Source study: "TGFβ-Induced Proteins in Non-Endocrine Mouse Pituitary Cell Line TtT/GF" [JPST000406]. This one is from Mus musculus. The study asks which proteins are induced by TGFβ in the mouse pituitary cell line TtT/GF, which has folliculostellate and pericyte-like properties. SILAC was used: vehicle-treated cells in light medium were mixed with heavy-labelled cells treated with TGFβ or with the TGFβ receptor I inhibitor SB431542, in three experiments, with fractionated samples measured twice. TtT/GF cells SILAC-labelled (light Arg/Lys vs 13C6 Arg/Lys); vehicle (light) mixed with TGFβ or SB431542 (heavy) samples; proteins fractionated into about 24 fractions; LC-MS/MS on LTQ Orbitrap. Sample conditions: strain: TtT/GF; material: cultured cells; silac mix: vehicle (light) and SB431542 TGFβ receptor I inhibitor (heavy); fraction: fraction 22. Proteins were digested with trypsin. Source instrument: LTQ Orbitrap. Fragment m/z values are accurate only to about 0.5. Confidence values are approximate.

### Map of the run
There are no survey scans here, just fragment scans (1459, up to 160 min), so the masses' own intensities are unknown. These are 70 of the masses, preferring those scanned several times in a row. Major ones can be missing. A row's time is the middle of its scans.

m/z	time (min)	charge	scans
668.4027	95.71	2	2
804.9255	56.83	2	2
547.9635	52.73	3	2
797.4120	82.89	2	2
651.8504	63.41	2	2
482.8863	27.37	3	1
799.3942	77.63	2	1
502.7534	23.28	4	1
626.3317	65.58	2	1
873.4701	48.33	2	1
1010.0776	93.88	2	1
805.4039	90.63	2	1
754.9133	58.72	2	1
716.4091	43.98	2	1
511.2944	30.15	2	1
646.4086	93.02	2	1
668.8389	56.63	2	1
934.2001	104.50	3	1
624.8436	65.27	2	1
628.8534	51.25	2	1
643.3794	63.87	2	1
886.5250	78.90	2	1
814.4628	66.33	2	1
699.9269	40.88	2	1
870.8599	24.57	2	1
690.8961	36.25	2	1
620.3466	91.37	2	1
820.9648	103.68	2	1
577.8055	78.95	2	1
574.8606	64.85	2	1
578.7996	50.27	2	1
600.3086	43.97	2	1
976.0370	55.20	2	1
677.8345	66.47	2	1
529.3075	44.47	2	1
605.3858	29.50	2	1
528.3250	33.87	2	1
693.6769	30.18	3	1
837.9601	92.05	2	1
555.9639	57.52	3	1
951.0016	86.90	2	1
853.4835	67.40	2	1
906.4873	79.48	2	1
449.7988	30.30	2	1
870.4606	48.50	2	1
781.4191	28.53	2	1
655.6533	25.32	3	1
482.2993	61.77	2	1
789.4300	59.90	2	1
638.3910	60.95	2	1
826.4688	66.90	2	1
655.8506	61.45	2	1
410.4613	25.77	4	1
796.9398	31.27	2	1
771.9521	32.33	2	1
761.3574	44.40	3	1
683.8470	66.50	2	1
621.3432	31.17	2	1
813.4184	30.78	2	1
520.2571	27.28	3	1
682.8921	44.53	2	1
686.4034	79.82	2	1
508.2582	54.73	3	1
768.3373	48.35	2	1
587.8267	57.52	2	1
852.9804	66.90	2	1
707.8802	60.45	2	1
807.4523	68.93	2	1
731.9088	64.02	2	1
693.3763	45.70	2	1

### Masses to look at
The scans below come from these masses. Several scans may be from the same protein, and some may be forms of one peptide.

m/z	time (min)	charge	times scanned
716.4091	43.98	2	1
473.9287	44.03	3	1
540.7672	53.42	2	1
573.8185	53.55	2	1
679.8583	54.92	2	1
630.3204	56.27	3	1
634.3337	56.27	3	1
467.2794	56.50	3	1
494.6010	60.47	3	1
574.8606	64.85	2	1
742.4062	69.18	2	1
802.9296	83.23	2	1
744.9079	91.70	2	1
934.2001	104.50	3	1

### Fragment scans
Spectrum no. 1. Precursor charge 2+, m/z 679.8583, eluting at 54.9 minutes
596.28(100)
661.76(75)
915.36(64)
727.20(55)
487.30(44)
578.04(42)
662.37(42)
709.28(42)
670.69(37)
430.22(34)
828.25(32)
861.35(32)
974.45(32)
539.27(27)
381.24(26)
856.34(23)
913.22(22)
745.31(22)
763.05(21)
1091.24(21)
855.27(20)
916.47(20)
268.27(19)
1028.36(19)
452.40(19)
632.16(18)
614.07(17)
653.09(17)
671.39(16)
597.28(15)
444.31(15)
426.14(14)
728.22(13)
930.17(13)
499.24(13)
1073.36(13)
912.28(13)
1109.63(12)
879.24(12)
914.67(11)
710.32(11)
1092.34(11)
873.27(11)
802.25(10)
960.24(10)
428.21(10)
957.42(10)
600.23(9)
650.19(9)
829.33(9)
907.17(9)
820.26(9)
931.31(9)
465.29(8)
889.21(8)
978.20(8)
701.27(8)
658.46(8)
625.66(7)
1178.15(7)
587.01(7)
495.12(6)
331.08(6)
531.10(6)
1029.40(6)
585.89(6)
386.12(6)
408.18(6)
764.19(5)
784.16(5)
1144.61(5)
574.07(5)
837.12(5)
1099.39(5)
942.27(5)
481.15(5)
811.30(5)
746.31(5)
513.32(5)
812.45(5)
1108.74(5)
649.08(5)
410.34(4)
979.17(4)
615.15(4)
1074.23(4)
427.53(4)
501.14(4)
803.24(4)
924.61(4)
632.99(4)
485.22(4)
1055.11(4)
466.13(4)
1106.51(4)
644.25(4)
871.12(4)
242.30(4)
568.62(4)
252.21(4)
Assigned peaks: {"y_2": 268.27, "y_3": 381.24, "y_4": 452.40, "y_5": 539.27, "y_6": 596.28, "y_7": 727.20, "y_8": 828.25, "y_9": 915.36, "y_10": 1028.36, "y_11": 1099.39, "y_12(2+)": 585.89, "b_4": 331.08, "b_5": 444.31, "b_6": 531.10, "b_7": 632.16, "b_9": 820.26, "b_10": 907.17, "b_11": 978.20, "y_8-NH3": 811.30, "b_5-H2O": 426.14, "b_7-H2O": 614.07, "b_8-H2O": 745.31, "b_9-H2O": 802.25, "b_10-H2O": 889.21, "b_11-H2O": 960.24, "b_12-H2O": 1073.36, "prec-H2O(2+)": 670.69, "y_6 13C": 597.28, "b_7-H2O 13C": 615.15, "b_7 13C": 632.99, "y_7 13C": 728.22, "b_8-H2O 13C": 746.31, "b_9-H2O 13C": 803.24, "y_8 13C": 829.33, "y_9 13C": 916.47, "b_11 13C": 979.17, "y_10 13C": 1029.40, "b_12-H2O 13C": 1074.23}
Proposed peptides: {"TSAALSTMGSAISR[Label:13C(6)]": "very high"}
Source protein: Tumor protein D54 (Tpd52l2, Q9CYZ2)

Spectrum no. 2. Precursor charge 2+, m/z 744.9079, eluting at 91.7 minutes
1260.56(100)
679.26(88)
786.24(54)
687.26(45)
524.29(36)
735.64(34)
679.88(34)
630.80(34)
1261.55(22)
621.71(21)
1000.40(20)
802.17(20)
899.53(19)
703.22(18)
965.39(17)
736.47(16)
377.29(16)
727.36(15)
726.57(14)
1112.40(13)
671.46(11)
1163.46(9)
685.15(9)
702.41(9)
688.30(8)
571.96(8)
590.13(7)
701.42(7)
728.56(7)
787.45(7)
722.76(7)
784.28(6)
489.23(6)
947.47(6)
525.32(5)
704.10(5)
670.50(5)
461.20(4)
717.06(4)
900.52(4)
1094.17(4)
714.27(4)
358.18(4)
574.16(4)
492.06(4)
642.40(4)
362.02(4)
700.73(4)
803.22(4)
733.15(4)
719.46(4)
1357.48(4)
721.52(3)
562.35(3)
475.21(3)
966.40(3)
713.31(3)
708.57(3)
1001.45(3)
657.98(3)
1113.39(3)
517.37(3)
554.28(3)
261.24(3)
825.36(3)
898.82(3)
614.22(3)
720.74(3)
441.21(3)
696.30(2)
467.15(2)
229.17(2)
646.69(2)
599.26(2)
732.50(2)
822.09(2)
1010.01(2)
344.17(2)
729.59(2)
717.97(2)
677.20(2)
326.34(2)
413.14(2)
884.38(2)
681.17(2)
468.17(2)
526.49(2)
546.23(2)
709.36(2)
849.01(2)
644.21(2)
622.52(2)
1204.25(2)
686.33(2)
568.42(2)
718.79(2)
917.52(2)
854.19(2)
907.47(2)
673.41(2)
Assigned peaks: {"y_3": 377.29, "y_4": 524.29, "y_5": 687.26, "y_6": 786.24, "y_7": 899.53, "y_8": 1000.40, "y_9": 1163.46, "y_10": 1260.56, "y_10(2+)": 630.80, "y_11(2+)": 679.26, "b_4": 489.23, "b_5": 590.13, "b_6": 703.22, "b_7": 802.17, "b_8": 965.39, "b_9": 1112.40, "y_10-H2O(2+)": 621.71, "b_6-H2O": 685.15, "b_7-H2O": 784.28, "b_8-H2O": 947.47, "a_4": 461.20, "prec-H2O(2+)": 735.64, "y_4 13C": 525.32, "b_6-H2O 13C": 686.33, "y_5 13C": 688.30, "b_6 13C": 704.10, "b_7 13C": 803.22, "y_7 13C": 900.52, "b_8 13C": 966.40, "y_8 13C": 1001.45, "b_9 13C": 1113.39, "y_10 13C": 1261.55}
Proposed peptides: {"MPPYTIVYFPVR[Label:13C(6)]": "very high"}
Source protein: Glutathione S-transferase P 1 (Gstp1, P19157)

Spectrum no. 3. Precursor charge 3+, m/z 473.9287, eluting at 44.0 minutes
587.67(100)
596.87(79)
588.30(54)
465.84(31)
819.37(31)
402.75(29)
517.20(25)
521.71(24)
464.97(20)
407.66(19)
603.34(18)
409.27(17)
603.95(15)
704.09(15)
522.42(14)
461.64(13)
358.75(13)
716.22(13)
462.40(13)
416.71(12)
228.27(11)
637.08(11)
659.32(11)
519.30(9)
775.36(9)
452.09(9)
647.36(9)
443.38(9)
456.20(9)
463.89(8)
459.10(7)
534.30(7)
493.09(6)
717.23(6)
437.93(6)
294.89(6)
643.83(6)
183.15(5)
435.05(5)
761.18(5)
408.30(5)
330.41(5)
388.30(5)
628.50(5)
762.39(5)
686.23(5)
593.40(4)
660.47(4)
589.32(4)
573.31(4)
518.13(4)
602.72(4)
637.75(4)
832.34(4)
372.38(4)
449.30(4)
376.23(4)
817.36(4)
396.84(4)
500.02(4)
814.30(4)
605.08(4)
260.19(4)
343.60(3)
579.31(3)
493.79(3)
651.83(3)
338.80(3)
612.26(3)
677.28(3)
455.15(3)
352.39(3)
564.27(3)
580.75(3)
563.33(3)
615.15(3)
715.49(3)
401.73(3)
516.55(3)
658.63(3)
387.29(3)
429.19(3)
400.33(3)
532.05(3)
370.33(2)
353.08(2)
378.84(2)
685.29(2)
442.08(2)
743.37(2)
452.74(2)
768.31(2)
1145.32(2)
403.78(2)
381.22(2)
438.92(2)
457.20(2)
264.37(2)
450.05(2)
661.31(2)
Assigned peaks: {"y_2": 260.19, "y_3": 388.30, "y_4": 517.20, "y_5": 588.30, "y_6": 659.32, "y_7": 716.22, "y_7(2+)": 358.75, "y_8": 817.36, "y_8(2+)": 409.27, "y_11(2+)": 596.87, "b_2": 228.27, "b_5": 603.34, "b_6": 704.09, "b_8": 832.34, "b_8(2+)": 416.71, "b_9(2+)": 452.09, "y_9-H2O(2+)": 465.84, "y_11-H2O(2+)": 587.67, "b_8-H2O(2+)": 407.66, "b_9-H2O(2+)": 443.38, "y_4 13C": 518.13, "y_5 13C": 589.32, "y_6 13C": 660.47, "y_7 13C": 717.23}
Proposed peptides: {"VKPFMTGAAEQIK": "very high"}
Source protein: Translationally-controlled tumor protein (Tpt1, P63028)

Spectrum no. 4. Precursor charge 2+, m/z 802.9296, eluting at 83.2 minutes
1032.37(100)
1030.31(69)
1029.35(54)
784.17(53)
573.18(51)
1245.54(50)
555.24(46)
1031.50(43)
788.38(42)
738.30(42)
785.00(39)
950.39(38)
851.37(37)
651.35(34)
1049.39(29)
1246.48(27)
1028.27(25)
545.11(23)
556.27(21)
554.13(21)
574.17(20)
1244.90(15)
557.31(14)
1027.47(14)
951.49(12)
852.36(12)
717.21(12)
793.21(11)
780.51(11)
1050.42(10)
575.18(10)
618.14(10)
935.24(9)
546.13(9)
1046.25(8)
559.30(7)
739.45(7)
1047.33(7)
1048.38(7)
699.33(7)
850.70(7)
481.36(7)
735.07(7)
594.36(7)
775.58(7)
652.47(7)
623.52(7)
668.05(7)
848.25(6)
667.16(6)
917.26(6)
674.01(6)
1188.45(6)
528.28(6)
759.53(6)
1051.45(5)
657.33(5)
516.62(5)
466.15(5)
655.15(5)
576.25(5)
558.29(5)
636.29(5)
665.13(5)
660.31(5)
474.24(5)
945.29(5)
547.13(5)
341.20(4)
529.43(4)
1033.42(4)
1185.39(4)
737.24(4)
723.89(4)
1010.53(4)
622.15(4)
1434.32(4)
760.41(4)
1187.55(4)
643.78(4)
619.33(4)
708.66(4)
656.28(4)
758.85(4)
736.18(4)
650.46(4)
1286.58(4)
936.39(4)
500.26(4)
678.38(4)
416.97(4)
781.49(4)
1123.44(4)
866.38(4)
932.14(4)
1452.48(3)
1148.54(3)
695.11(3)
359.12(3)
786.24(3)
Assigned peaks: none made
Proposed peptides: unassigned

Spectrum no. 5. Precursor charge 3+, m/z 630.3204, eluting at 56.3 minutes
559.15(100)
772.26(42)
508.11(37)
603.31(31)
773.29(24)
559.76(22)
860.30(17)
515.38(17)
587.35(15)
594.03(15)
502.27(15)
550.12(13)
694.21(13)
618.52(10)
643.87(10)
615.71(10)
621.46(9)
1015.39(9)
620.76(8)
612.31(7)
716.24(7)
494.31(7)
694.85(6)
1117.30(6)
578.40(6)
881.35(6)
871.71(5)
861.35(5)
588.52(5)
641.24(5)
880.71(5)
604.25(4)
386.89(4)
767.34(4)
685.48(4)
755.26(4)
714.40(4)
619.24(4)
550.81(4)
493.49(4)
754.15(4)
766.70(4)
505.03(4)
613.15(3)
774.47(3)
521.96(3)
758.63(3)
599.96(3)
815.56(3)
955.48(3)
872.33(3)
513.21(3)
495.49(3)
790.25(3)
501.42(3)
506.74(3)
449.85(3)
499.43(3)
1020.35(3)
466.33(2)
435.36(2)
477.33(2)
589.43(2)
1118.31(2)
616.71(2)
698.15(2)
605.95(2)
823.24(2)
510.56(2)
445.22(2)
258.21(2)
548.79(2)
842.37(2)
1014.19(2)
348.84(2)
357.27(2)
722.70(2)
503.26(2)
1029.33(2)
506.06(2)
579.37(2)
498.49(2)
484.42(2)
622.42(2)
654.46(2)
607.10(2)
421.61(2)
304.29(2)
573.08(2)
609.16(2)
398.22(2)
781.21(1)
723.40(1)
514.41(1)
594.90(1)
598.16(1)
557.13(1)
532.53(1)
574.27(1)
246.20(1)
Assigned peaks: {"y_4": 445.22, "y_5": 502.27, "y_6": 603.31, "y_7": 716.24, "y_9": 860.30, "y_10": 1020.35, "y_11": 1117.30, "y_11(2+)": 559.76, "y_14(2+)": 766.70, "y_15(2+)": 823.24, "b_5": 641.24, "b_6": 772.26, "b_8(2+)": 515.38, "b_10(2+)": 587.35, "b_11(2+)": 643.87, "b_12(2+)": 694.21, "y_12-H2O(2+)": 615.71, "y_5 13C": 503.26, "y_6 13C": 604.25, "y_9 13C": 861.35, "y_11 13C": 1118.31}
Proposed peptides: {"KDIHFMPC[Carbamidomethyl]SGLTGANIK": "low", "KDIHFMPC[Carbamidomethyl]SGLTGANLK": "low"}
Source protein: Eukaryotic peptide chain release factor GTP-binding subunit ERF3B (Gspt2, Q149F3) (or a close relative)

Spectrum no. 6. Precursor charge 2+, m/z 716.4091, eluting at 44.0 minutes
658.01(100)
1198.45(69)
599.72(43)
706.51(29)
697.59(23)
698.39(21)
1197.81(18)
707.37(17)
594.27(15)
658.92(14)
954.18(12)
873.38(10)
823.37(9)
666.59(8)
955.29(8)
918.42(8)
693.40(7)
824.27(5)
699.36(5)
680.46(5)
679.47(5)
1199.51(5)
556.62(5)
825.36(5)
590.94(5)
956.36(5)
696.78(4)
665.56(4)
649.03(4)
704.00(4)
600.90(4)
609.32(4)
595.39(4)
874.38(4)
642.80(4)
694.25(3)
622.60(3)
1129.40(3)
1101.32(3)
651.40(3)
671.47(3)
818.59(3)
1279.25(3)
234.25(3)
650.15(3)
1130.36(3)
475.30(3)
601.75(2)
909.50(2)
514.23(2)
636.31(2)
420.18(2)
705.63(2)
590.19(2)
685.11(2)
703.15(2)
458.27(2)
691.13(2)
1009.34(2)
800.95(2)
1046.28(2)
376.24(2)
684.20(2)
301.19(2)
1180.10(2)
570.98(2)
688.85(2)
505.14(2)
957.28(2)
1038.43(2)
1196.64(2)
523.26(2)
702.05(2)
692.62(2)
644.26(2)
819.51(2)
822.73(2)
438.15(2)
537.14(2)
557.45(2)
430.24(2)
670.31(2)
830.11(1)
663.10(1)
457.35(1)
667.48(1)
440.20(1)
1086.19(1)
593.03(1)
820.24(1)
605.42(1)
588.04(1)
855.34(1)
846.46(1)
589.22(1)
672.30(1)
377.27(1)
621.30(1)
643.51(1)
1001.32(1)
Assigned peaks: {"y_5": 594.27, "y_8": 823.37, "y_9": 954.18, "y_10": 1101.32, "y_11": 1198.45, "y_11(2+)": 599.72, "y_12(2+)": 666.59, "b_2": 234.25, "b_5": 609.32, "b_9": 909.50, "y_12-H2O(2+)": 658.01, "b_6-NH3": 693.40, "y_5 13C": 595.39, "b_6-NH3 13C": 694.25, "y_8 13C": 824.27, "y_9 13C": 955.29, "y_11 13C": 1199.51}
Proposed peptides: {"VK[Label:13C(6)]PFMTGAAEQIK[Label:13C(6)]": "very high"}
Source protein: Translationally-controlled tumor protein (Tpt1, P63028)

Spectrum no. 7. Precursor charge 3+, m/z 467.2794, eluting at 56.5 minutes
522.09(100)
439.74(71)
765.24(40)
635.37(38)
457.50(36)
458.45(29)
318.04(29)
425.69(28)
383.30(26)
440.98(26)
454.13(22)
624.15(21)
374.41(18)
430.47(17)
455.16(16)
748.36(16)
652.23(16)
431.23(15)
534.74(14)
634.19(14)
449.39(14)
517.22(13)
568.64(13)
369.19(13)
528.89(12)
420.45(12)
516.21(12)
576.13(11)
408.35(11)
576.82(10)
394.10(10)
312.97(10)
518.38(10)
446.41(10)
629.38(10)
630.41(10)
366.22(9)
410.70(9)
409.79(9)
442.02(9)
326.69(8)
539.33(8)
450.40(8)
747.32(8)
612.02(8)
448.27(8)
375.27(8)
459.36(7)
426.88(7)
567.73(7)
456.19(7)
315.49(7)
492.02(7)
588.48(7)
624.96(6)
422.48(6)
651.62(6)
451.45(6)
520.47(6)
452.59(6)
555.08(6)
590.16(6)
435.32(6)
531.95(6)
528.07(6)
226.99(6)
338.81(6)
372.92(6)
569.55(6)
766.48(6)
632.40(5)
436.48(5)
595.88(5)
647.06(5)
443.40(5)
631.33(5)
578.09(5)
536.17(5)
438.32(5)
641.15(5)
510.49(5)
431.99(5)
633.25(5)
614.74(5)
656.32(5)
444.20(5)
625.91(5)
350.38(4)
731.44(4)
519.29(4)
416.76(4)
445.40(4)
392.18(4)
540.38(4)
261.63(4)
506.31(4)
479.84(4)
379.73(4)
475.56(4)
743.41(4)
Assigned peaks: {"y_5": 522.09, "y_6": 635.37, "y_7": 748.36, "y_8(2+)": 410.70, "b_6": 652.23, "b_6(2+)": 326.69, "b_7": 765.24, "b_7(2+)": 383.30, "b_8(2+)": 439.74, "b_6-H2O": 634.19}
Proposed peptides: {"LMHQAALLGQALK[Label:13C(6)]": "very high"}
Source protein: Thioredoxin reductase 1, cytoplasmic (Txnrd1, Q9JMH6)

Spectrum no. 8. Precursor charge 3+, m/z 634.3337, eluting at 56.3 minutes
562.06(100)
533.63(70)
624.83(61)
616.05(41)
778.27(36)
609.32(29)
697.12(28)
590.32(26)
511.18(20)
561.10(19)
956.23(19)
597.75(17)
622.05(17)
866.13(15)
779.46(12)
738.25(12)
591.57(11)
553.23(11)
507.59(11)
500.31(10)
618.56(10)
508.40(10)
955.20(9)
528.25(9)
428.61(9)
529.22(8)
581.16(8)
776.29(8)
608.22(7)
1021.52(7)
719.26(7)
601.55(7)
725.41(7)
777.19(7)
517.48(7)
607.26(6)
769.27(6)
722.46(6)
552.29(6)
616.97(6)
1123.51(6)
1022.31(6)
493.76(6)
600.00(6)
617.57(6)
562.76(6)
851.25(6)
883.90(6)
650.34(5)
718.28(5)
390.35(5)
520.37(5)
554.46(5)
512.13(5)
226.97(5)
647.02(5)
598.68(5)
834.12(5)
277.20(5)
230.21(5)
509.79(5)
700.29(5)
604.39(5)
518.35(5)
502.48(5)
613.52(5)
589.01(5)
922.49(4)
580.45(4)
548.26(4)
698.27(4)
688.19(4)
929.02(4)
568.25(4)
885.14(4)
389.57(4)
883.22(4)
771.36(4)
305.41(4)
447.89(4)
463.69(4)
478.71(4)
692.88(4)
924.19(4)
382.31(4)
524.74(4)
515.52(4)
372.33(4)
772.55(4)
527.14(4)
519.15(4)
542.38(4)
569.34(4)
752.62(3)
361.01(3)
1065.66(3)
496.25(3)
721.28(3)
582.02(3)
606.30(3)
Assigned peaks: {"y_6": 609.32, "y_7": 722.46, "y_11": 1123.51, "b_4": 500.31, "b_6": 778.27, "b_10(2+)": 590.32, "b_12(2+)": 697.12, "b_10-H2O(2+)": 581.16, "b_16-H2O(2+)": 866.13, "b_9(2+) or y_11(2+)": 562.06}
Proposed peptides: {"K[Label:13C(6)]DIHFMPC[Carbamidomethyl]SGLTGANIK[Label:13C(6)]": "low", "K[Label:13C(6)]DIHFMPC[Carbamidomethyl]SGLTGANLK[Label:13C(6)]": "low"}
Source protein: Eukaryotic peptide chain release factor GTP-binding subunit ERF3B (Gspt2, Q149F3) (or a close relative)

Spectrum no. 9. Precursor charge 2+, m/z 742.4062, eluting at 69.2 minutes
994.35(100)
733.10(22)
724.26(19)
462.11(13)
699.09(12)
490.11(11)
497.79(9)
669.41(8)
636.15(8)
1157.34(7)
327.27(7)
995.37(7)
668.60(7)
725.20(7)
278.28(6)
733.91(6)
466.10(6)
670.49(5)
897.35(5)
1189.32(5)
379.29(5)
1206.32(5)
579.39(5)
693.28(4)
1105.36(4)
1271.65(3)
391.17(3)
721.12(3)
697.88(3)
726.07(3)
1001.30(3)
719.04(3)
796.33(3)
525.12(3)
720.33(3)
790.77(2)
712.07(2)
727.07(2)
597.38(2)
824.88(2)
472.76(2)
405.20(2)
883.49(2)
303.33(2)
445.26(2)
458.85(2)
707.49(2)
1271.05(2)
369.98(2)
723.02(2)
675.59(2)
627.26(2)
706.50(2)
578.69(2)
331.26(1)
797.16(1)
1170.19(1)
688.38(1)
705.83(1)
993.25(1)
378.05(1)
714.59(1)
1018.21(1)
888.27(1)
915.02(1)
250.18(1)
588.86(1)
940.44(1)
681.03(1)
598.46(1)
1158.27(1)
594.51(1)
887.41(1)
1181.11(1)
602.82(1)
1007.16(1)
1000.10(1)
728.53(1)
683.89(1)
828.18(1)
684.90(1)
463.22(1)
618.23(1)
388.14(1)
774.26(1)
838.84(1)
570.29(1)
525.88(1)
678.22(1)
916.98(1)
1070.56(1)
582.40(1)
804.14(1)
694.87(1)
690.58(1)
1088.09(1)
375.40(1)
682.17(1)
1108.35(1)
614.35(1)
Assigned peaks: {"y_3": 379.29, "y_4": 466.10, "y_6": 693.28, "y_8": 897.35, "y_9": 994.35, "y_9(2+)": 497.79, "y_10": 1157.34, "y_11": 1271.65, "y_11(2+)": 636.15, "b_4": 490.11, "b_10": 1105.36, "b_11": 1206.32, "b_9-NH3": 1001.30, "b_11-NH3": 1189.32, "a_4": 462.11, "prec-H2O(2+)": 733.10, "y_9 13C": 995.37, "y_10 13C": 1158.27}
Proposed peptides: {"LVNYPGFNISTPR[Label:13C(6)]": "very high"}
Source protein: Zinc finger CCHC domain-containing protein 8 (Zcchc8, Q9CYA6)

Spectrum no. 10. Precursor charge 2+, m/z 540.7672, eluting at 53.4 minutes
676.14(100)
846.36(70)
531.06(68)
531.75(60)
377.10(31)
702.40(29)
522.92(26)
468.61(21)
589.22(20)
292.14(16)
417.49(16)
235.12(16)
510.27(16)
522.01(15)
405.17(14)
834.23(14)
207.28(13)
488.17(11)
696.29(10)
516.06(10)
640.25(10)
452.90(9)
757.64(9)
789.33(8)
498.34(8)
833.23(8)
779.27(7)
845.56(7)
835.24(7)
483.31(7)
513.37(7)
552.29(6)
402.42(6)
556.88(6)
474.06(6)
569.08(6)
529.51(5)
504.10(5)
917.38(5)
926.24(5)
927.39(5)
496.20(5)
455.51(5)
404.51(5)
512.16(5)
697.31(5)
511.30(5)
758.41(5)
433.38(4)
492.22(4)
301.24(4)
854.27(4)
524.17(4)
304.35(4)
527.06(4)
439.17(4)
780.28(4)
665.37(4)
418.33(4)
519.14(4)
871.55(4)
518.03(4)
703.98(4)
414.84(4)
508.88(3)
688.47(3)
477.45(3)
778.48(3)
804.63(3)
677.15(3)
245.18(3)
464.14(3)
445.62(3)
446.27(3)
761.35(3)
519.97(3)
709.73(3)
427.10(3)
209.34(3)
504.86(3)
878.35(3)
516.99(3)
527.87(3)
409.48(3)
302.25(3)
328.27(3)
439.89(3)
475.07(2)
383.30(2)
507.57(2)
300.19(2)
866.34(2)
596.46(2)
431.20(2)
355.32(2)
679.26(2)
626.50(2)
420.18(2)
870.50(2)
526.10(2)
Assigned peaks: {"y_3": 488.17, "y_4": 589.22, "y_5": 676.14, "y_6": 789.33, "y_7": 846.36, "y_8": 917.38, "b_2": 235.12, "b_3": 292.14, "b_4": 405.17, "b_5": 492.22, "prec-H2O(2+)": 531.75, "y_5 13C": 677.15}
Proposed peptides: {"YAGLSTC[Carbamidomethyl]FR[Label:13C(6)]": "very high"}
Source protein: Serine--tRNA ligase, cytoplasmic (Sars1, P26638)

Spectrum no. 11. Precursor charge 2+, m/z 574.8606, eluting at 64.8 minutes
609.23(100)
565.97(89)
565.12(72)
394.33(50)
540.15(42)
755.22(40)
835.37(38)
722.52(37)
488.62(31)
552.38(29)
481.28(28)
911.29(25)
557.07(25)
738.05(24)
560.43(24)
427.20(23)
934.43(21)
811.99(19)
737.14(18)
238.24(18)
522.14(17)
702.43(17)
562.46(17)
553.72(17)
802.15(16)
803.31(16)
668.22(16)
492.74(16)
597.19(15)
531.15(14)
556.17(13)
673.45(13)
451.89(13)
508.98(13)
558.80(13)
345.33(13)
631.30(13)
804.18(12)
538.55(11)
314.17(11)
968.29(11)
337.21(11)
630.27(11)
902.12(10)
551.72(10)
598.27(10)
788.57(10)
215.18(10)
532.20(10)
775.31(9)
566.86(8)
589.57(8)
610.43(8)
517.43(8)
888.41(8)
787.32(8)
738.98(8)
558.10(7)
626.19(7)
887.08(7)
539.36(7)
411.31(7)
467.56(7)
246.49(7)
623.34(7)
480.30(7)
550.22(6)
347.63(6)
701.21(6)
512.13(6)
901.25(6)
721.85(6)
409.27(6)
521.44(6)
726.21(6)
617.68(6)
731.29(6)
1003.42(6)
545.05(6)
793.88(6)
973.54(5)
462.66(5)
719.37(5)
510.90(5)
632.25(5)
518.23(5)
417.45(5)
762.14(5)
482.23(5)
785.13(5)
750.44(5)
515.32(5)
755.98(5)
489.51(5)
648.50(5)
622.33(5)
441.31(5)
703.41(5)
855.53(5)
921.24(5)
Assigned peaks: {"y_2": 238.24, "y_3": 337.21, "y_4": 394.33, "y_5": 481.28, "y_6": 552.38, "y_7": 609.23, "y_8": 722.52, "y_9": 835.37, "y_10": 934.43, "b_2": 215.18, "b_3": 314.17, "b_4": 427.20, "b_5": 540.15, "b_6": 597.19, "b_7": 668.22, "b_8": 755.22, "b_10": 911.29, "b_11": 968.29, "b_5-H2O": 522.14, "prec-H2O(2+)": 565.97, "y_5 13C": 482.23}
Proposed peptides: {"TLVLIGASGVGR[Label:13C(6)]": "very high"}
Source protein: 55 kDa erythrocyte membrane protein (Mpp1, P70290)

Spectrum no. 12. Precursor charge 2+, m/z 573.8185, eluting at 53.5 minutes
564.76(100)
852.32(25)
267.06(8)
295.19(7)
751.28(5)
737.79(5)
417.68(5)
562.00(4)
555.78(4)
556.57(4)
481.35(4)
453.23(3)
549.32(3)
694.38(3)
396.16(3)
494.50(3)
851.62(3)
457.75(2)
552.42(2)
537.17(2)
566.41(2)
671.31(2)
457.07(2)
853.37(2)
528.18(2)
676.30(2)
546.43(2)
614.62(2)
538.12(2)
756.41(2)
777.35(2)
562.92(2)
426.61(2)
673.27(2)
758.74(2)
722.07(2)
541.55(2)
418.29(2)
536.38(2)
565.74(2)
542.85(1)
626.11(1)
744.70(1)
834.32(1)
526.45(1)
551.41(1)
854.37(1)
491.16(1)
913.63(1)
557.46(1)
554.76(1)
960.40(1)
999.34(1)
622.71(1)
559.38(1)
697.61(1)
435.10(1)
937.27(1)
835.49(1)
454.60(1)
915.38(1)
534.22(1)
Assigned peaks: {"y_6": 566.41, "y_8": 751.28, "y_9": 852.32, "b_2": 295.19, "b_3": 396.16, "y_6-NH3": 549.32, "a_2": 267.06, "prec-H2O(2+)": 564.76, "y_9 13C": 853.37}
Proposed peptides: {"FFTGQITAAGK[Label:13C(6)]": "very high"}
Source protein: NAD(P) transhydrogenase, mitochondrial (Nnt, Q61941)

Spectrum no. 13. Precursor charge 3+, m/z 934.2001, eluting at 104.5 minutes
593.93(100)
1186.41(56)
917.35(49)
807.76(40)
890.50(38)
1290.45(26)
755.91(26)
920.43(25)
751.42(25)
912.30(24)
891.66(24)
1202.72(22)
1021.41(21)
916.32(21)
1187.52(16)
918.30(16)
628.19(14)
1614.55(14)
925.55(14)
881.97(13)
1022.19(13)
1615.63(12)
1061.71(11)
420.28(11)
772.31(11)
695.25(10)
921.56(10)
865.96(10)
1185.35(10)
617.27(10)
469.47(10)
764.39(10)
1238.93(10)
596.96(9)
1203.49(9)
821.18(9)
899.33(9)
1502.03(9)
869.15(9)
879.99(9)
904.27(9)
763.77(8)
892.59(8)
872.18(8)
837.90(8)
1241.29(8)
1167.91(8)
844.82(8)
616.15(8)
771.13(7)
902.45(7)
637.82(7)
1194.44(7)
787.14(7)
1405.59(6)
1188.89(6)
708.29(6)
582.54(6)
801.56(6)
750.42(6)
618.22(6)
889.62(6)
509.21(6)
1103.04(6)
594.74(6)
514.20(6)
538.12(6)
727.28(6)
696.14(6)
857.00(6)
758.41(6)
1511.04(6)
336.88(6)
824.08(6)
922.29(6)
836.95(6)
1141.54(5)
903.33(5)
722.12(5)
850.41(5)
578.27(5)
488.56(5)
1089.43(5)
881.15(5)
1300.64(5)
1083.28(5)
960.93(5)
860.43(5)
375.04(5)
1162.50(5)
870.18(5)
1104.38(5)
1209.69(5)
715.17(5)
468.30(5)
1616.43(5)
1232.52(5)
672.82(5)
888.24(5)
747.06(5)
Assigned peaks: {"y_6": 538.12, "y_10": 850.41, "y_13": 1089.43, "y_14": 1186.41, "y_14(2+)": 593.93, "y_18(2+)": 755.91, "y_21(2+)": 890.50, "b_6": 596.96, "b_9": 920.43, "b_10": 1021.41, "b_13": 1290.45, "b_16(2+)": 751.42, "b_17": 1614.55, "b_17(2+)": 807.76, "b_28(2+)": 1238.93, "y_11-NH3": 904.27, "y_14 13C": 1187.52, "b_17 13C": 1615.63}
Proposed peptides: {"AVTPPMPLLTPATPGGLPPAAAVAAAAATAK[Label:13C(6)]": "high"}
Source protein: Poly(U)-binding-splicing factor PUF60 (Puf60, Q3UEB3)

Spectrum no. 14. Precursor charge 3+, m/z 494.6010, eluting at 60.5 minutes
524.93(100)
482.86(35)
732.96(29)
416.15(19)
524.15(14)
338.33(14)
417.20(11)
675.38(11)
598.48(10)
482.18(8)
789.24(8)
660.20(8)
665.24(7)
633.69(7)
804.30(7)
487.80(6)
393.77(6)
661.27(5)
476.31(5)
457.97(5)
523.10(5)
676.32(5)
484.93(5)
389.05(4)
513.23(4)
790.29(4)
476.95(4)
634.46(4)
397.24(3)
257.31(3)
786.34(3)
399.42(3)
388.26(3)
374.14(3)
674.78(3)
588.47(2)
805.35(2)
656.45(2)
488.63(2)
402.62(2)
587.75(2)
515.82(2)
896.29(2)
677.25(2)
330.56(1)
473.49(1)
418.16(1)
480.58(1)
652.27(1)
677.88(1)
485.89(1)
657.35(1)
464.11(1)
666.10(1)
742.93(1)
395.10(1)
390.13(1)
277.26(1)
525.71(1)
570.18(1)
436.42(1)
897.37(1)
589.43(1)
Assigned peaks: {"y_3": 397.24, "y_5": 588.47, "y_6": 675.38, "y_6(2+)": 338.33, "y_9(2+)": 524.93, "y_10(2+)": 598.48, "b_12(2+)": 665.24, "b_4-H2O": 416.15, "b_7-H2O": 789.24, "y_5 13C": 589.43, "y_6 13C": 676.32, "b_7-H2O 13C": 790.29}
Proposed peptides: {"QSAFPFESGK[Label:13C(6)]PFK[Label:13C(6)]": "very high"}
Source protein: Galectin-3 (Lgals3, P16110)

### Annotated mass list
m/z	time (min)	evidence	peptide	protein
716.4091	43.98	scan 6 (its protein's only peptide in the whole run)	VK[Label:13C(6)]PFMTGAAEQIK[Label:13C(6)]	Tpt1 (rests on one peptide)
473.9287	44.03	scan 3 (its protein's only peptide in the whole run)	VKPFMTGAAEQIK	Tpt1 (rests on one peptide)
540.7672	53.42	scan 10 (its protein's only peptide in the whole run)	YAGLSTC[Carbamidomethyl]FR[Label:13C(6)]	Sars1 (rests on one peptide)
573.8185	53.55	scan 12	FFTGQITAAGK[Label:13C(6)]	Nnt
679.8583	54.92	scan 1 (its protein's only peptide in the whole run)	TSAALSTMGSAISR[Label:13C(6)]	Tpd52l2 (rests on one peptide)
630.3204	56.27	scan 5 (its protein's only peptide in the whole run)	KDIHFMPC[Carbamidomethyl]SGLTGANIK (I or L uncertain)	Gspt2 (or a close relative) (rests on one peptide)
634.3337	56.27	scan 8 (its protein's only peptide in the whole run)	K[Label:13C(6)]DIHFMPC[Carbamidomethyl]SGLTGANIK[Label:13C(6)] (I or L uncertain)	Gspt2 (or a close relative) (rests on one peptide)
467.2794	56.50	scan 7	LMHQAALLGQALK[Label:13C(6)]	Txnrd1
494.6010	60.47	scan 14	QSAFPFESGK[Label:13C(6)]PFK[Label:13C(6)]	Lgals3
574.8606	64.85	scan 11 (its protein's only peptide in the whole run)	TLVLIGASGVGR[Label:13C(6)]	Mpp1 (rests on one peptide)
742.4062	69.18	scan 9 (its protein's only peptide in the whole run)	LVNYPGFNISTPR[Label:13C(6)]	Zcchc8 (rests on one peptide)
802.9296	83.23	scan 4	no label	-
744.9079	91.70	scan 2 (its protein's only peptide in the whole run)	MPPYTIVYFPVR[Label:13C(6)]	Gstp1 (rests on one peptide)
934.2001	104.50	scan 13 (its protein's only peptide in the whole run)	AVTPPMPLLTPATPGGLPPAAAVAAAAATAK[Label:13C(6)]	Puf60 (rests on one peptide)